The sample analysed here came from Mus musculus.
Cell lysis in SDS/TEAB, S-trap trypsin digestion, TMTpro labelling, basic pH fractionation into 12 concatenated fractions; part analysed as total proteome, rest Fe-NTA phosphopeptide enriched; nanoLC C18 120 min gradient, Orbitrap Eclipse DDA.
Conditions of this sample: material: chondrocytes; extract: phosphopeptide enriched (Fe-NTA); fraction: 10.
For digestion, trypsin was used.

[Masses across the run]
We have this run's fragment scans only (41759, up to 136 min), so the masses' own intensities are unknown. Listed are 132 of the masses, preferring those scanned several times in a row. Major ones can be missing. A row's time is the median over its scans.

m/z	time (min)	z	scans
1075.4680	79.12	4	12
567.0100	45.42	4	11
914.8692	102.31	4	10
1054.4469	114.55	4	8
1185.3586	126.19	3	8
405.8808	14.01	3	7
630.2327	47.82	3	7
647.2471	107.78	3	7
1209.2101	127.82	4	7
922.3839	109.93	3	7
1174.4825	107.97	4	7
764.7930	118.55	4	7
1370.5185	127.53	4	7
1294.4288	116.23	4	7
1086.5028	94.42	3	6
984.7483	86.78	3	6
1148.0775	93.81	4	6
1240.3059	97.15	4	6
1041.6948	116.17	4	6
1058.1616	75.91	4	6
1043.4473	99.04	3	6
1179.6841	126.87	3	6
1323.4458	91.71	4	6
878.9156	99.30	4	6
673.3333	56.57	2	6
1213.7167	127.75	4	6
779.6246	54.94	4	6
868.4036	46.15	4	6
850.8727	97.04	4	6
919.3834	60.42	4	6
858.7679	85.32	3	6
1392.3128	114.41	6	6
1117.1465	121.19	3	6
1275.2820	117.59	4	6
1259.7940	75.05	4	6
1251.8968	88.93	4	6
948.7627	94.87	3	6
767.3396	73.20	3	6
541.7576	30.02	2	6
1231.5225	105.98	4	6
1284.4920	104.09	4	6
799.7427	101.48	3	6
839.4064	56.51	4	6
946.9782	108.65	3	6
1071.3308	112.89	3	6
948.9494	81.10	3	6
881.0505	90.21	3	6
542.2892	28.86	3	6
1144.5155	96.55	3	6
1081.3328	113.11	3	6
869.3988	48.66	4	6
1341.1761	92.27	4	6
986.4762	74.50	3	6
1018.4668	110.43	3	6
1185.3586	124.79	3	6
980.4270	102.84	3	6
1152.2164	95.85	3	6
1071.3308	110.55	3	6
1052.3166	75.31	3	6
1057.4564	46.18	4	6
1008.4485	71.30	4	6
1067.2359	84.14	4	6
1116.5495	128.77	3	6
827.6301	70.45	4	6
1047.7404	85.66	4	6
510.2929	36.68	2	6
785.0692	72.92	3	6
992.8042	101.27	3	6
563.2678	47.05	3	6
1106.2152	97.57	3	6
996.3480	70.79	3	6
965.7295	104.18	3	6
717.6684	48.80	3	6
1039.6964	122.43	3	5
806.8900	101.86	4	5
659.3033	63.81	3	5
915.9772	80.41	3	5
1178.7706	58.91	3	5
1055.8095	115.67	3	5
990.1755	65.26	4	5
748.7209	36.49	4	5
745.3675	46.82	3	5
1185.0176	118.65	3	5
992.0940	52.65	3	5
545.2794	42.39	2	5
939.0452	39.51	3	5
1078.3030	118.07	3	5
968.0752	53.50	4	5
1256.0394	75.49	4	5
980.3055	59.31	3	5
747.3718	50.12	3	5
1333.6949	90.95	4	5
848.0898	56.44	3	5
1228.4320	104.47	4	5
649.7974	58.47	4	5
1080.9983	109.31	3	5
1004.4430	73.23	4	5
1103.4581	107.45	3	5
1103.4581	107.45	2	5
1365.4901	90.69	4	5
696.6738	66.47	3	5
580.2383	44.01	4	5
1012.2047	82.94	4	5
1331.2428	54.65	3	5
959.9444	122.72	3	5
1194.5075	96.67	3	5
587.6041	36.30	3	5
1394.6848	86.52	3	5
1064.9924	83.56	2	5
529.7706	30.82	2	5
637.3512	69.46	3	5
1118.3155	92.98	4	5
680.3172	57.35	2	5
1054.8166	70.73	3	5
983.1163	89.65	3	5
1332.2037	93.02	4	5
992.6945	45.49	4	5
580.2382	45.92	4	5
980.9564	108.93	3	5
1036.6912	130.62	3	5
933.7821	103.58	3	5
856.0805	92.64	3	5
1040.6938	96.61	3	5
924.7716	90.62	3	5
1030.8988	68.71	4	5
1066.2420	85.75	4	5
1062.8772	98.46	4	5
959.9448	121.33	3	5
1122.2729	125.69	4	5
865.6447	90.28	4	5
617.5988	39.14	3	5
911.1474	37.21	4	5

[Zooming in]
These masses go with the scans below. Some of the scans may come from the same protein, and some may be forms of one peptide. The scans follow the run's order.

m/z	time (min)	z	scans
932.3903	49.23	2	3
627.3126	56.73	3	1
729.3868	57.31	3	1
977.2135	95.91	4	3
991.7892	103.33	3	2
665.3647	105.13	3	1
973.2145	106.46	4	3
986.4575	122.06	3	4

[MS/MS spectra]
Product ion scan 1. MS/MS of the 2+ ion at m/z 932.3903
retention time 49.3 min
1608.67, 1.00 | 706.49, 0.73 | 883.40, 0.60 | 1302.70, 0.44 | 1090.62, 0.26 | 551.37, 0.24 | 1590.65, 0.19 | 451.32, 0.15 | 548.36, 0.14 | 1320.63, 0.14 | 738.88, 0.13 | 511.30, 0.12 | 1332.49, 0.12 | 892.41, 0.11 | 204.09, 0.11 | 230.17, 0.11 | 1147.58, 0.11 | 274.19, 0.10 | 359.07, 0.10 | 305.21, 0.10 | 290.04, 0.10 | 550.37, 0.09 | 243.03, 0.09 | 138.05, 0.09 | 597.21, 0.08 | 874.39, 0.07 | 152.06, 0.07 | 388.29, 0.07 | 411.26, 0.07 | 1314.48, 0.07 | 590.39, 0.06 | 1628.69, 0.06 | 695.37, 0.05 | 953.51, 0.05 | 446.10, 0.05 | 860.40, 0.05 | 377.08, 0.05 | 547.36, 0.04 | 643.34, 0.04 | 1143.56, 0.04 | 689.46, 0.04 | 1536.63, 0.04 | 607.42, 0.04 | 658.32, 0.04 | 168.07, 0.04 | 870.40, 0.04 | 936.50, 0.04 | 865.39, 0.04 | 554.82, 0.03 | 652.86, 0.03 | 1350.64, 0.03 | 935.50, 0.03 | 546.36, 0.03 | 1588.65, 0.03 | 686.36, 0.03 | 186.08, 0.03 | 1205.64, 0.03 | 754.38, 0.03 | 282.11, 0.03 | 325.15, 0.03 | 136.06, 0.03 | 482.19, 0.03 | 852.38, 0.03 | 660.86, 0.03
Ions assigned: none
Top candidate: unassigned

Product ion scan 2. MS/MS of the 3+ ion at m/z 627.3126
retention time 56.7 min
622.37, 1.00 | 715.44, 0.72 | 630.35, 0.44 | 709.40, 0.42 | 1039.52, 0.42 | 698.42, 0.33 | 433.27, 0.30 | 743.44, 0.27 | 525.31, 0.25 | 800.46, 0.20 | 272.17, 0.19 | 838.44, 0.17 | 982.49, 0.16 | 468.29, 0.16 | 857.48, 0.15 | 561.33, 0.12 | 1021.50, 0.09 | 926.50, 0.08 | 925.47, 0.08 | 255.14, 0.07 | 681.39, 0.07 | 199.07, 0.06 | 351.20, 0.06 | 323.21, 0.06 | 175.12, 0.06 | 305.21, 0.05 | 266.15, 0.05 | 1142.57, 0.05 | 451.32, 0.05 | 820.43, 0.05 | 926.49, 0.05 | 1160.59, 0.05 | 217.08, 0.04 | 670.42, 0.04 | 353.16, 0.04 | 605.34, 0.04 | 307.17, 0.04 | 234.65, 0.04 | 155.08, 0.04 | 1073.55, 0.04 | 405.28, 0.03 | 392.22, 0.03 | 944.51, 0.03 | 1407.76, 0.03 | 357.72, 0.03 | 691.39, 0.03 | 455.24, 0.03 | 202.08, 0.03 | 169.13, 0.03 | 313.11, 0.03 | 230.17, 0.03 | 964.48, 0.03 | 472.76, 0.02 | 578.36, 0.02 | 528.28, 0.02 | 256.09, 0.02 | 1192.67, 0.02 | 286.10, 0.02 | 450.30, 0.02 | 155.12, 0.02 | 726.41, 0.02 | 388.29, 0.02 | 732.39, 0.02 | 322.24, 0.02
Ions assigned: {"622.37": "y6", "630.35": "b3-H3PO4", "709.40": "y7", "1039.52": "y11", "433.27": "b1", "743.44": "b4-H3PO4", "525.31": "y5", "800.46": "b5-H3PO4", "272.17": "y2", "838.44": "y8", "982.49": "y10", "468.29": "y4", "857.48": "b6-H3PO4", "561.33": "b2", "1021.50": "y11-H2O", "925.47": "y9", "255.14": "y2-NH3", "199.07": "int. SE-H2O", "351.20": "int. PGPV", "175.12": "y1", "305.21": "intact tag", "820.43": "y8-H2O", "1160.59": "b9-H3PO4", "217.08": "int. SE", "605.34": "y6-NH3", "234.65": "y4++", "155.08": "int. PG", "1073.55": "b8-H3PO4", "405.28": "a1", "944.51": "b7-H3PO4", "691.39": "y7-H2O", "202.08": "int. GGS", "964.48": "y10-H2O"}
Top candidate: (+304.21)-QQS(+79.97)LGGSESPGPVPR (99%)
Protein: FHF complex subunit HOOK-interacting protein 1B (Fhip1b, Q3U2I3)

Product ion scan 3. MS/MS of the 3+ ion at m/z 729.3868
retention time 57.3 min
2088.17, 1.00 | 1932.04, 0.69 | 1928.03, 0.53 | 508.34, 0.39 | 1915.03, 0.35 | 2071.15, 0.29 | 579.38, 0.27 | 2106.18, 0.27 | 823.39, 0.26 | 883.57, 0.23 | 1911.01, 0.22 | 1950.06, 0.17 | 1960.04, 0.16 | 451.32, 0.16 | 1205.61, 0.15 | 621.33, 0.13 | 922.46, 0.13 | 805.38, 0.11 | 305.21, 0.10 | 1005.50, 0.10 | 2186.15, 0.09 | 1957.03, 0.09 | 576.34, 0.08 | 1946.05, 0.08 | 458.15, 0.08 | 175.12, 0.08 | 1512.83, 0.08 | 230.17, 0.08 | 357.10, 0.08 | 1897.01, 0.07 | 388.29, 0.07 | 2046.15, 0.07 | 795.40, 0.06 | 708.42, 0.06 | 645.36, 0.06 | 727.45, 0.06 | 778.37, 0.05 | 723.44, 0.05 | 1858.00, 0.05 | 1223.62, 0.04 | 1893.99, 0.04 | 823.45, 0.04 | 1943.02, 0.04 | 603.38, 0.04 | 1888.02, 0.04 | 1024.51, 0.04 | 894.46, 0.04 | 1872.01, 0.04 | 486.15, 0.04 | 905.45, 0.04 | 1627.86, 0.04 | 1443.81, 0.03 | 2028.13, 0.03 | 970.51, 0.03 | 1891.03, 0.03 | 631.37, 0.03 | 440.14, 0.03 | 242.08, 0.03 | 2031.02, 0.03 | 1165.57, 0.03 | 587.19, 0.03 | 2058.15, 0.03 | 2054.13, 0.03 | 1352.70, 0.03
Ions assigned: {"883.57": "y4", "1205.61": "b9-H3PO4", "305.21": "intact tag", "2186.15": "parent", "576.34": "b2", "175.12": "y1", "1512.83": "y11-H3PO4", "645.36": "b3-H3PO4", "1627.86": "y12-H3PO4", "1443.81": "y10"}
Top candidate: (+304.21)-RDS(+79.97)LTGSSDLYK(+304.21)R (60%); alternatively (+304.21)-RDSLTGS(+79.97)SDLYK(+304.21)R (10%); alternatively (+304.21)-RDSLTGSS(+79.97)DLYK(+304.21)R (10%); alternatively (+304.21)-RDSLT(+79.97)GSSDLYK(+304.21)R (5%)
Localization is not certain.
Protein: Pumilio homolog 1 (Pum1, Q80U78)

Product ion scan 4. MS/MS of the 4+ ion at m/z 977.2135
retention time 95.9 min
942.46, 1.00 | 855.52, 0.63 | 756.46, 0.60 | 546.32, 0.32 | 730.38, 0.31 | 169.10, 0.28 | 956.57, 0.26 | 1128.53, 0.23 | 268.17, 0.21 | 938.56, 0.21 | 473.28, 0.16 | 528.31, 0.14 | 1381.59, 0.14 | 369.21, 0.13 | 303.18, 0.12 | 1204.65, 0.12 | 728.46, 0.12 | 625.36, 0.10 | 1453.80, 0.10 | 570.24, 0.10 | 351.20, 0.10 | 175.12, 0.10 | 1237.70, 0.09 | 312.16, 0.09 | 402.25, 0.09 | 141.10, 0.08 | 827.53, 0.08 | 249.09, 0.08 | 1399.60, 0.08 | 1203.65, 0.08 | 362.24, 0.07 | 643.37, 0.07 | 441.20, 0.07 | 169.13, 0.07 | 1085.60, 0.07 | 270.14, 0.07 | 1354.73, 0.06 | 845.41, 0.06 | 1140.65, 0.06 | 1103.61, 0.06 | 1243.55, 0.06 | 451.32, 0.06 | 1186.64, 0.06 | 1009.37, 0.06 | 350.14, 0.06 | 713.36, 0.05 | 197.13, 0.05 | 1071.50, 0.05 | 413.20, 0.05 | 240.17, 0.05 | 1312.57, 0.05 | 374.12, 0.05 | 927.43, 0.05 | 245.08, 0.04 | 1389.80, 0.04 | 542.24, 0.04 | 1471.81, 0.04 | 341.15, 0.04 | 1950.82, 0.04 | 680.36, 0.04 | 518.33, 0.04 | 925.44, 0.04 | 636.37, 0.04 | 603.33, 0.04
Ions assigned: {"942.46": "y8", "855.52": "b6", "756.46": "b5", "546.32": "b3", "730.38": "y6", "169.10": "int. PA", "956.57": "b7", "1128.53": "y10", "268.17": "int. PAV", "938.56": "b7-H2O", "473.28": "y4", "528.31": "b3-H2O", "369.21": "int. TPAV", "303.18": "y2", "1204.65": "b9", "728.46": "a5", "625.36": "b4-H2O", "1453.80": "b12-H2O", "570.24": "int. PVDEE", "175.12": "y1", "312.16": "int. PVD", "402.25": "y3", "141.10": "int. PA-CO", "827.53": "a6", "249.09": "int. TM(+15.99)", "1399.60": "y13-H3PO4", "362.24": "b1", "643.37": "b4", "441.20": "int. PVDE", "169.13": "int. VP-CO", "1085.60": "b8-H2O", "270.14": "int. TPA", "1354.73": "b11-H2O", "845.41": "y7", "1140.65": "b9-CH4SO", "1103.61": "b8", "1243.55": "y11", "1186.64": "b9-H2O", "350.14": "int. TM(+15.99)T", "713.36": "y6-NH3", "197.13": "int. VP", "1071.50": "y9", "413.20": "int. TPVD", "1312.57": "y12-H3PO4", "374.12": "int. DEE", "245.08": "int. DE", "1471.81": "b12", "341.15": "int. PDQ", "518.33": "a3", "925.44": "y8-NH3"}
Top candidate: (+304.21)-GPSPLVTM(+15.99)TPAVPAVTPVDEESS(+79.97)DGEPDQEAVQR (80%); alternatively (+304.21)-GPSPLVTM(+15.99)TPAVPAVTPVDEES(+79.97)SDGEPDQEAVQR (10%); alternatively (+304.21)-GPSPLVTM(+15.99)TPAVPAVT(+79.97)PVDEESSDGEPDQEAVQR (5%)
Localization is not certain.
Protein: Serine/threonine-protein kinase SIK3 (Sik3, Q6P4S6)

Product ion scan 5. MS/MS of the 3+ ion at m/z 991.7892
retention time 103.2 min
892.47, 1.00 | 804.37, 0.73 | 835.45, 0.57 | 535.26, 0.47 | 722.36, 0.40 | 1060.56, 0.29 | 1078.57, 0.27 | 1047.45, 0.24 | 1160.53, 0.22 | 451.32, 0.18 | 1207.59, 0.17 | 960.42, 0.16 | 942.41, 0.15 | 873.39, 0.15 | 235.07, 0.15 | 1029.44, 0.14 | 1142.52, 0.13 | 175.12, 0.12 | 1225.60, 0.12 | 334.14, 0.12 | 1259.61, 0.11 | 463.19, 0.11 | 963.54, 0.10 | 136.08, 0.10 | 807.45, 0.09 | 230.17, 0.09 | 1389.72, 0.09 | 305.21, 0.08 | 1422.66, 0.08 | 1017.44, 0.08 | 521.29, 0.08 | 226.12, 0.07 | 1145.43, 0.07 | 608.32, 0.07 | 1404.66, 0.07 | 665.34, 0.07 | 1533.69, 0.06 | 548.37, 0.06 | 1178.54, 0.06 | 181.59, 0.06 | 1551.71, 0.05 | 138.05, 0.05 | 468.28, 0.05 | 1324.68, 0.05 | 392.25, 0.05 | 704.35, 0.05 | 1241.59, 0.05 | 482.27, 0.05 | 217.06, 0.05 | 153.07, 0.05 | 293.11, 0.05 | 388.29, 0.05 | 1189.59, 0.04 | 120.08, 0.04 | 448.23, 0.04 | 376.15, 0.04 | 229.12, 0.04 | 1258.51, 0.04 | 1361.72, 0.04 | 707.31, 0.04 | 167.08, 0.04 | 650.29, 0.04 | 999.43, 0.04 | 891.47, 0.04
Ions assigned: {"892.47": "b7", "804.37": "y7", "835.45": "b6", "535.26": "y4", "722.36": "b5", "1060.56": "b9-H2O", "1078.57": "b9", "1047.45": "y10-H3PO4", "1160.53": "y11-H3PO4", "1207.59": "b10-H2O", "960.42": "y9-H3PO4", "873.39": "y8-H3PO4", "235.07": "int. SM(+15.99)", "175.12": "y1", "1225.60": "b10", "334.14": "int. VSM(+15.99)", "1259.61": "y12-H3PO4", "463.19": "int. SM(+15.99)VE", "136.08": "imm. Y", "807.45": "a6", "1389.72": "b12-CH4SO", "305.21": "intact tag", "1422.66": "y13-H3PO4", "521.29": "b2", "1145.43": "y10", "608.32": "b3", "665.34": "b4", "1551.71": "y14-H3PO4", "1324.68": "b11", "392.25": "b1", "704.35": "b5-H2O", "217.06": "int. SM(+15.99)-H2O", "293.11": "int. EY", "448.23": "y3", "376.15": "int. M(+15.99)VE", "229.12": "int. VE", "1258.51": "y11", "707.31": "y6", "650.29": "y5"}
Top candidate: (+304.21)-SESGGLGVSM(+15.99)VEYVLSSS(+79.97)PGDSC(+57.02)LR (98%)
Protein: Pumilio homolog 1 (Pum1, Q80U78)

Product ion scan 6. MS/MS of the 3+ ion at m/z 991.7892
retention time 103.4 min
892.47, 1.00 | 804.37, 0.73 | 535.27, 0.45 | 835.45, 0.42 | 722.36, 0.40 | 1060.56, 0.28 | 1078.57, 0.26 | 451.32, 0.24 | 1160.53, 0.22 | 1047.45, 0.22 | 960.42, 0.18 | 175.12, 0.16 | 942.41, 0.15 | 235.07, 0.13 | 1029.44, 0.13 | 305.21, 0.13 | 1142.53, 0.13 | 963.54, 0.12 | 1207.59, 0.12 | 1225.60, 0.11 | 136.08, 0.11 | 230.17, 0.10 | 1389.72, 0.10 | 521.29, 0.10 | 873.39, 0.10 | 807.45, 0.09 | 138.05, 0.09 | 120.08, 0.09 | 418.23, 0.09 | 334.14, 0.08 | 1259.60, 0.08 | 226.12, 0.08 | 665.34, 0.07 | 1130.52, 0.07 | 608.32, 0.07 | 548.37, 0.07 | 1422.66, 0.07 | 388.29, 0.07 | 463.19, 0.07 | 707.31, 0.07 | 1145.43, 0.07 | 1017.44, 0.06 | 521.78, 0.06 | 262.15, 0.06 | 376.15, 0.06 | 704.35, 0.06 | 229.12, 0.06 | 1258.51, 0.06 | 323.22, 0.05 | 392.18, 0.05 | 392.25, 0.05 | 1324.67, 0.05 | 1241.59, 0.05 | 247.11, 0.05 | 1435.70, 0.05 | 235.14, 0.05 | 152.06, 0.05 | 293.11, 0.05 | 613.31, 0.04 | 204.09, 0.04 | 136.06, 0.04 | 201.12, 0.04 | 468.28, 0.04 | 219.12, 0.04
Same precursor as scan 5 and at about the same time. The peaks in common include scan 5's b10, b11, y1, y4, y6, y7, y10 and y11.
Ions assigned: {"892.47": "b7", "804.37": "y7", "535.27": "y4", "835.45": "b6", "722.36": "b5", "1060.56": "b9-H2O", "1078.57": "b9", "1160.53": "y11-H3PO4", "1047.45": "y10-H3PO4", "960.42": "y9-H3PO4", "175.12": "y1", "235.07": "int. SM(+15.99)", "305.21": "intact tag", "1207.59": "b10-H2O", "1225.60": "b10", "136.08": "imm. Y", "1389.72": "b12-CH4SO", "521.29": "b2", "873.39": "y8-H3PO4", "807.45": "a6", "334.14": "int. VSM(+15.99)", "1259.60": "y12-H3PO4", "665.34": "b4", "608.32": "b3", "1422.66": "y13-H3PO4", "463.19": "int. SM(+15.99)VE", "707.31": "y6", "1145.43": "y10", "376.15": "int. M(+15.99)VE", "704.35": "b5-H2O", "229.12": "int. VE", "1258.51": "y11", "392.18": "int. VEY", "392.25": "b1", "1324.67": "b11", "247.11": "int. M(+15.99)V", "1435.70": "b12-H2O", "293.11": "int. EY", "201.12": "int. LS", "219.12": "int. M(+15.99)V-CO"}
Top candidate: (+304.21)-SESGGLGVSM(+15.99)VEYVLSSS(+79.97)PGDSC(+57.02)LR (98%)
Protein: Pumilio homolog 1 (Pum1, Q80U78)

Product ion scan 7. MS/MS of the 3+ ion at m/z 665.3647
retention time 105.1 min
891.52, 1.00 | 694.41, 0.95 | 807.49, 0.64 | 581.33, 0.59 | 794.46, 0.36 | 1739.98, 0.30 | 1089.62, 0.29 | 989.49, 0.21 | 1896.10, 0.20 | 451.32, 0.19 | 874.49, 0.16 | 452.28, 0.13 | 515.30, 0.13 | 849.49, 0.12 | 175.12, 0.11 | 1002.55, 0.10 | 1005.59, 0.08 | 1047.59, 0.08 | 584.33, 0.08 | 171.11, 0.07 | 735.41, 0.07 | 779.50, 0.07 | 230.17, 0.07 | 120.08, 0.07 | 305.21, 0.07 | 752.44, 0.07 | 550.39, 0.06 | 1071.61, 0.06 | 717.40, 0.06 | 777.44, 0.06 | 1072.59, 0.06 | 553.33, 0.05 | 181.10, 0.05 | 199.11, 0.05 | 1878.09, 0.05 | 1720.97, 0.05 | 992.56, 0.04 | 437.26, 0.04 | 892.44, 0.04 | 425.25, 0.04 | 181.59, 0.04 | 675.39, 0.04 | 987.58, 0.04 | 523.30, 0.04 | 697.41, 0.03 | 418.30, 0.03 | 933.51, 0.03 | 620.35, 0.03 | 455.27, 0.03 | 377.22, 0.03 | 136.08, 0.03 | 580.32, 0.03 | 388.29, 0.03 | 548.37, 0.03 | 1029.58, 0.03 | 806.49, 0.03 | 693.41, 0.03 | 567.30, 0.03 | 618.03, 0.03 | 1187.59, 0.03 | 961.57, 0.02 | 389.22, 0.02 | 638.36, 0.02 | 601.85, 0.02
Ions assigned: {"891.52": "y8-H3PO4", "694.41": "b3", "807.49": "b4", "581.33": "b2", "794.46": "y7-H3PO4", "1089.62": "y10-H3PO4", "989.49": "y8", "452.28": "b1", "515.30": "y4", "175.12": "y1", "1005.59": "b6", "584.33": "y5-H3PO4", "171.11": "int. PT-CO", "779.50": "a4", "120.08": "imm. F", "305.21": "intact tag", "553.33": "a2", "181.10": "int. PT-H2O", "199.11": "int. PT", "992.56": "y9-H3PO4", "892.44": "y7", "987.58": "b6-H2O", "697.41": "y6-H3PO4", "1187.59": "y10", "601.85": "y11-H3PO4++"}
Top candidate: (+304.21)-FELLPTPPLS(+79.97)PSRR (95%)
Protein: Myc proto-oncogene protein (Myc, P01108)

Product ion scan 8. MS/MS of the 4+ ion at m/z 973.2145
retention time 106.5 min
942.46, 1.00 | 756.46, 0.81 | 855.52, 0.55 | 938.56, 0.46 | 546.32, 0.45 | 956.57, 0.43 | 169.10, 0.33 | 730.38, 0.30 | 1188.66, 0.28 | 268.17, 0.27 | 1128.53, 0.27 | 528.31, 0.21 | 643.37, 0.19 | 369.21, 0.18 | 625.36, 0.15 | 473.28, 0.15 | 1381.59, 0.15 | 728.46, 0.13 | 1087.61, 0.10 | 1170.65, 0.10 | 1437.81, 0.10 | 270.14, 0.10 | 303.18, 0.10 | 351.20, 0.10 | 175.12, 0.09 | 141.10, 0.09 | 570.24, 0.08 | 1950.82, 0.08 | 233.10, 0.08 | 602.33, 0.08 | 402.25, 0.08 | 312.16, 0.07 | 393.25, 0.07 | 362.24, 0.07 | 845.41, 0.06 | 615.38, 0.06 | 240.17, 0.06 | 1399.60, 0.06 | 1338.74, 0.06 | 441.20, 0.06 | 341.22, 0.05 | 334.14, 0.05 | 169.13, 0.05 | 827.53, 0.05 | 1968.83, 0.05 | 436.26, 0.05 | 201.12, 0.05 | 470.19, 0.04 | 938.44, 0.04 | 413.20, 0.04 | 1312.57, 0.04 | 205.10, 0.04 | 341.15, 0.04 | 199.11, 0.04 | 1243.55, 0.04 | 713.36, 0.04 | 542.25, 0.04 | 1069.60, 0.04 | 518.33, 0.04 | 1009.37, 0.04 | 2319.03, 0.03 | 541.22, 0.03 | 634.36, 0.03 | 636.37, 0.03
Ions assigned: {"942.46": "y8", "756.46": "b5", "855.52": "b6", "938.56": "b7-H2O", "546.32": "b3", "956.57": "b7", "169.10": "int. PA", "730.38": "y6", "1188.66": "b9", "268.17": "int. PAV", "1128.53": "y10", "528.31": "b3-H2O", "643.37": "b4", "369.21": "int. TPAV", "625.36": "b4-H2O", "473.28": "y4", "728.46": "a5", "1087.61": "b8", "1170.65": "b9-H2O", "1437.81": "b12-H2O", "270.14": "int. TPA", "303.18": "y2", "175.12": "y1", "141.10": "int. PA-CO", "570.24": "int. PVDEE", "233.10": "int. TM", "602.33": "y5", "402.25": "y3", "312.16": "int. PVD", "362.24": "b1", "845.41": "y7", "615.38": "a4", "1399.60": "y13-H3PO4", "1338.74": "b11-H2O", "441.20": "int. PVDE", "334.14": "int. TMT", "827.53": "a6", "1968.83": "y18-H3PO4", "436.26": "int. PAVPA", "201.12": "int. VT", "470.19": "int. EPDQ", "413.20": "int. TPVD", "1312.57": "y12-H3PO4", "205.10": "int. TM-CO", "341.15": "int. PDQ", "199.11": "int. TP", "1243.55": "y11", "713.36": "y6-NH3", "1069.60": "b8-H2O", "518.33": "a3", "541.22": "int. PDQEA"}
Top candidate: (+304.21)-GPSPLVTMTPAVPAVTPVDEESS(+79.97)DGEPDQEAVQR (70%); alternatively (+304.21)-GPSPLVTMT(+79.97)PAVPAVTPVDEESSDGEPDQEAVQR (15%); alternatively (+304.21)-GPSPLVTMTPAVPAVTPVDEES(+79.97)SDGEPDQEAVQR (10%)
Localization is not certain.
Protein: Serine/threonine-protein kinase SIK3 (Sik3, Q6P4S6)

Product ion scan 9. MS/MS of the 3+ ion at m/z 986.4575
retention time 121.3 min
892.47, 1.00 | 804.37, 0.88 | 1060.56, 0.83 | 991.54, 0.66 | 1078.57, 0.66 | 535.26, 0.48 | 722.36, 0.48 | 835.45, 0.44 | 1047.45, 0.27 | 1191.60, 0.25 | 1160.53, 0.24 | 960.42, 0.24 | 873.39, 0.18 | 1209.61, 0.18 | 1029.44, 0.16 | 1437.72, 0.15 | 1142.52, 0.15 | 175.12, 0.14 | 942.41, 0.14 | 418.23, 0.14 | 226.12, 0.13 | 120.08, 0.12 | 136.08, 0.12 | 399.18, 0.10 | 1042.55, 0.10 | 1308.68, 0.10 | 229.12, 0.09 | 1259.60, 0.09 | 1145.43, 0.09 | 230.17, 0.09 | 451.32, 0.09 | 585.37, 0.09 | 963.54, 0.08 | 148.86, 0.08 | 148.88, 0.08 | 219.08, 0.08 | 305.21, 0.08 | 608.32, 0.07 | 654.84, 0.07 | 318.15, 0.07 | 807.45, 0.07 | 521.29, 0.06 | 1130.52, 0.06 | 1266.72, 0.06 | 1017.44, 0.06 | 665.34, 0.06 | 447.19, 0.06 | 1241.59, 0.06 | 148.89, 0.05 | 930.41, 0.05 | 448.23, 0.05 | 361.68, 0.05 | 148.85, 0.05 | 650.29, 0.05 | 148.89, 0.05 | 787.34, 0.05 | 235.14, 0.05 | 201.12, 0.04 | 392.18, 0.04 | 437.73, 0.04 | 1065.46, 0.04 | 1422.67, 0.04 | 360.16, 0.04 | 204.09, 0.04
Relative to scan 5, the neutral mass is about 16.00 Da lighter. Shared peaks include that scan's b7, b9, y1, y3, y4, y5, y7 and y10. Shifted by that mass: that scan's b10 to 1209.61, b11 to 1308.68.
Ions assigned: {"892.47": "b7", "804.37": "y7", "1060.56": "b9-H2O", "991.54": "b8", "1078.57": "b9", "535.26": "y4", "722.36": "b5", "835.45": "b6", "1047.45": "y10-H3PO4", "1191.60": "b10-H2O", "1160.53": "y11-H3PO4", "960.42": "y9-H3PO4", "873.39": "y8-H3PO4", "1209.61": "b10", "1437.72": "b12", "175.12": "y1", "136.08": "imm. Y", "1308.68": "b11", "229.12": "int. VE", "1259.60": "y12-H3PO4", "1145.43": "y10", "963.54": "a8", "219.08": "int. SM", "305.21": "intact tag", "608.32": "b3", "318.15": "int. VSM", "807.45": "a6", "521.29": "b2", "665.34": "b4", "447.19": "int. SMVE", "448.23": "y3", "650.29": "y5", "787.34": "y7-NH3", "201.12": "int. LS", "392.18": "int. VEY", "1422.67": "y13-H3PO4", "360.16": "int. MVE"}
Top candidate: (+304.21)-SESGGLGVSMVEYVLSSS(+79.97)PGDSC(+57.02)LR (98%)
Protein: Pumilio homolog 1 (Pum1, Q80U78)

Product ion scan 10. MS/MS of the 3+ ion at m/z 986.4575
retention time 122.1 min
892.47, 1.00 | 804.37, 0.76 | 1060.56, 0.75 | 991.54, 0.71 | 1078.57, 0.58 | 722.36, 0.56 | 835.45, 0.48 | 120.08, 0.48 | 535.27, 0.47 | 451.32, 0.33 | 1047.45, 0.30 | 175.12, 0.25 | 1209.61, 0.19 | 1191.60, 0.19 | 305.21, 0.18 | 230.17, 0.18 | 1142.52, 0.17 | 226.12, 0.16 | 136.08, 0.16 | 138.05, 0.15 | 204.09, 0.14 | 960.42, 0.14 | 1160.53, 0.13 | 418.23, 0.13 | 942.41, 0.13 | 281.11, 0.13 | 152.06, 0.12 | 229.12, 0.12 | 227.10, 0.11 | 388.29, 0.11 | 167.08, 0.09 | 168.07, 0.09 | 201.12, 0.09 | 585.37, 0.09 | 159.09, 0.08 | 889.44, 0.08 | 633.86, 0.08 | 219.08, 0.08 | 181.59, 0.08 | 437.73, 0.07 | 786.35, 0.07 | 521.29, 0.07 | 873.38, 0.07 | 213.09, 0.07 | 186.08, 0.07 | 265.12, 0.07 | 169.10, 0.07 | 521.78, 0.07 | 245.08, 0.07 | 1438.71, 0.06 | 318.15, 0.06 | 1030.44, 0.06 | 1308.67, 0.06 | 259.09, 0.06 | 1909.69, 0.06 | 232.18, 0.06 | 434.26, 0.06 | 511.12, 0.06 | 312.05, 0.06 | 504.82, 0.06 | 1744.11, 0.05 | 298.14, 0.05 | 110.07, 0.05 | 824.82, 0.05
Same precursor as scan 9. Recurring here: that scan's b7, b8, b9, b10, b11, y1, y4 and y7.
Ions assigned: {"892.47": "b7", "804.37": "y7", "1060.56": "b9-H2O", "991.54": "b8", "1078.57": "b9", "722.36": "b5", "835.45": "b6", "535.27": "y4", "1047.45": "y10-H3PO4", "175.12": "y1", "1209.61": "b10", "1191.60": "b10-H2O", "305.21": "intact tag", "136.08": "imm. Y", "960.42": "y9-H3PO4", "1160.53": "y11-H3PO4", "229.12": "int. VE", "201.12": "int. LS", "219.08": "int. SM", "786.35": "y7-H2O", "521.29": "b2", "873.38": "y8-H3PO4", "318.15": "int. VSM", "1308.67": "b11"}
Top candidate: (+304.21)-SESGGLGVSMVEYVLSSS(+79.97)PGDSC(+57.02)LR (95%)
Protein: Pumilio homolog 1 (Pum1, Q80U78)

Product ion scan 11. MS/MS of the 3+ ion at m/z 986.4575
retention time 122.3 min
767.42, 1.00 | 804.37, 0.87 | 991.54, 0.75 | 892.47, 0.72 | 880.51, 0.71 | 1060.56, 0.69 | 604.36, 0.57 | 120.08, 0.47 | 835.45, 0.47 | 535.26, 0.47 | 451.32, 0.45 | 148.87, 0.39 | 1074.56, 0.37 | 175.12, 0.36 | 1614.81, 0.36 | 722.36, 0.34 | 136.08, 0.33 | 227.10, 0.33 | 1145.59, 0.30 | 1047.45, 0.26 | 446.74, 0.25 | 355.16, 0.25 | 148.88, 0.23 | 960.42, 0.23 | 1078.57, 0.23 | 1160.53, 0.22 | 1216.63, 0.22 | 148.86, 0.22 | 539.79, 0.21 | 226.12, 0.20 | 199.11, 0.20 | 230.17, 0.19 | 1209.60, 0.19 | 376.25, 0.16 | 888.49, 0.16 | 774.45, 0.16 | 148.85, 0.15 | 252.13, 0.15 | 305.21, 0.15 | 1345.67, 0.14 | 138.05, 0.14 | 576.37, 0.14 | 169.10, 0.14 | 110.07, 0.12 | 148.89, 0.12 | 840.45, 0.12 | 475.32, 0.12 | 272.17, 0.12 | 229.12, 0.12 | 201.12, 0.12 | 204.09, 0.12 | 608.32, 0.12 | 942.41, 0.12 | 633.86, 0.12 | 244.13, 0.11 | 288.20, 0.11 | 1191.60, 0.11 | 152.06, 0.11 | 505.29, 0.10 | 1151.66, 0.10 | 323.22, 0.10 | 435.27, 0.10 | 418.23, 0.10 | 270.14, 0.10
Same precursor as scan 9. The peaks in common include that scan's b6, b7, b8, b9, b10, y1, y4 and y7.
Ions assigned: {"804.37": "y7", "991.54": "b8", "892.47": "b7", "1060.56": "b9-H2O", "835.45": "b6", "535.26": "y4", "175.12": "y1", "722.36": "b5", "136.08": "imm. Y", "1047.45": "y10-H3PO4", "960.42": "y9-H3PO4", "1078.57": "b9", "1160.53": "y11-H3PO4", "226.12": "int. GVS-H2O", "1209.60": "b10", "305.21": "intact tag", "608.32": "b3", "244.13": "int. GVS", "288.20": "y2", "1191.60": "b10-H2O"}
Top candidate: (+304.21)-SESGGLGVSMVEYVLSSS(+79.97)PGDSC(+57.02)LR (80%); alternatively (+304.21)-SESGGLGVSMVEYVLSS(+79.97)SPGDSC(+57.02)LR (15%)
Localization is not certain.
Protein: Pumilio homolog 1 (Pum1, Q80U78)

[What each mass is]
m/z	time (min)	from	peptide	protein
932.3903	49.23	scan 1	unknown	-
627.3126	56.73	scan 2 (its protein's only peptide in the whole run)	(+304.21)-QQS(+79.97)LGGSESPGPVPR	Fhip1b (rests on one peptide)
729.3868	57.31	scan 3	(+304.21)-RDS(+79.97)LTGSSDLYK(+304.21)R (site uncertain)	Pum1
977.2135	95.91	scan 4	(+304.21)-GPSPLVTM(+15.99)TPAVPAVTPVDEESS(+79.97)DGEPDQEAVQR (site uncertain)	Sik3
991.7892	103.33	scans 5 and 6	(+304.21)-SESGGLGVSM(+15.99)VEYVLSSS(+79.97)PGDSC(+57.02)LR	Pum1
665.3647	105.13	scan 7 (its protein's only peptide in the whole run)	(+304.21)-FELLPTPPLS(+79.97)PSRR	Myc (rests on one peptide)
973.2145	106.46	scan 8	(+304.21)-GPSPLVTMTPAVPAVTPVDEESS(+79.97)DGEPDQEAVQR (site uncertain)	Sik3
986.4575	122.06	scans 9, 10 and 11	(+304.21)-SESGGLGVSMVEYVLSSS(+79.97)PGDSC(+57.02)LR	Pum1

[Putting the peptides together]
- Scans 3, 5, 6, 9, 10 and 11: 2 peptides of Pumilio homolog 1 (Pum1, Q80U78). These scans cover residues 212-236 and 708-720 of its 1189 residues.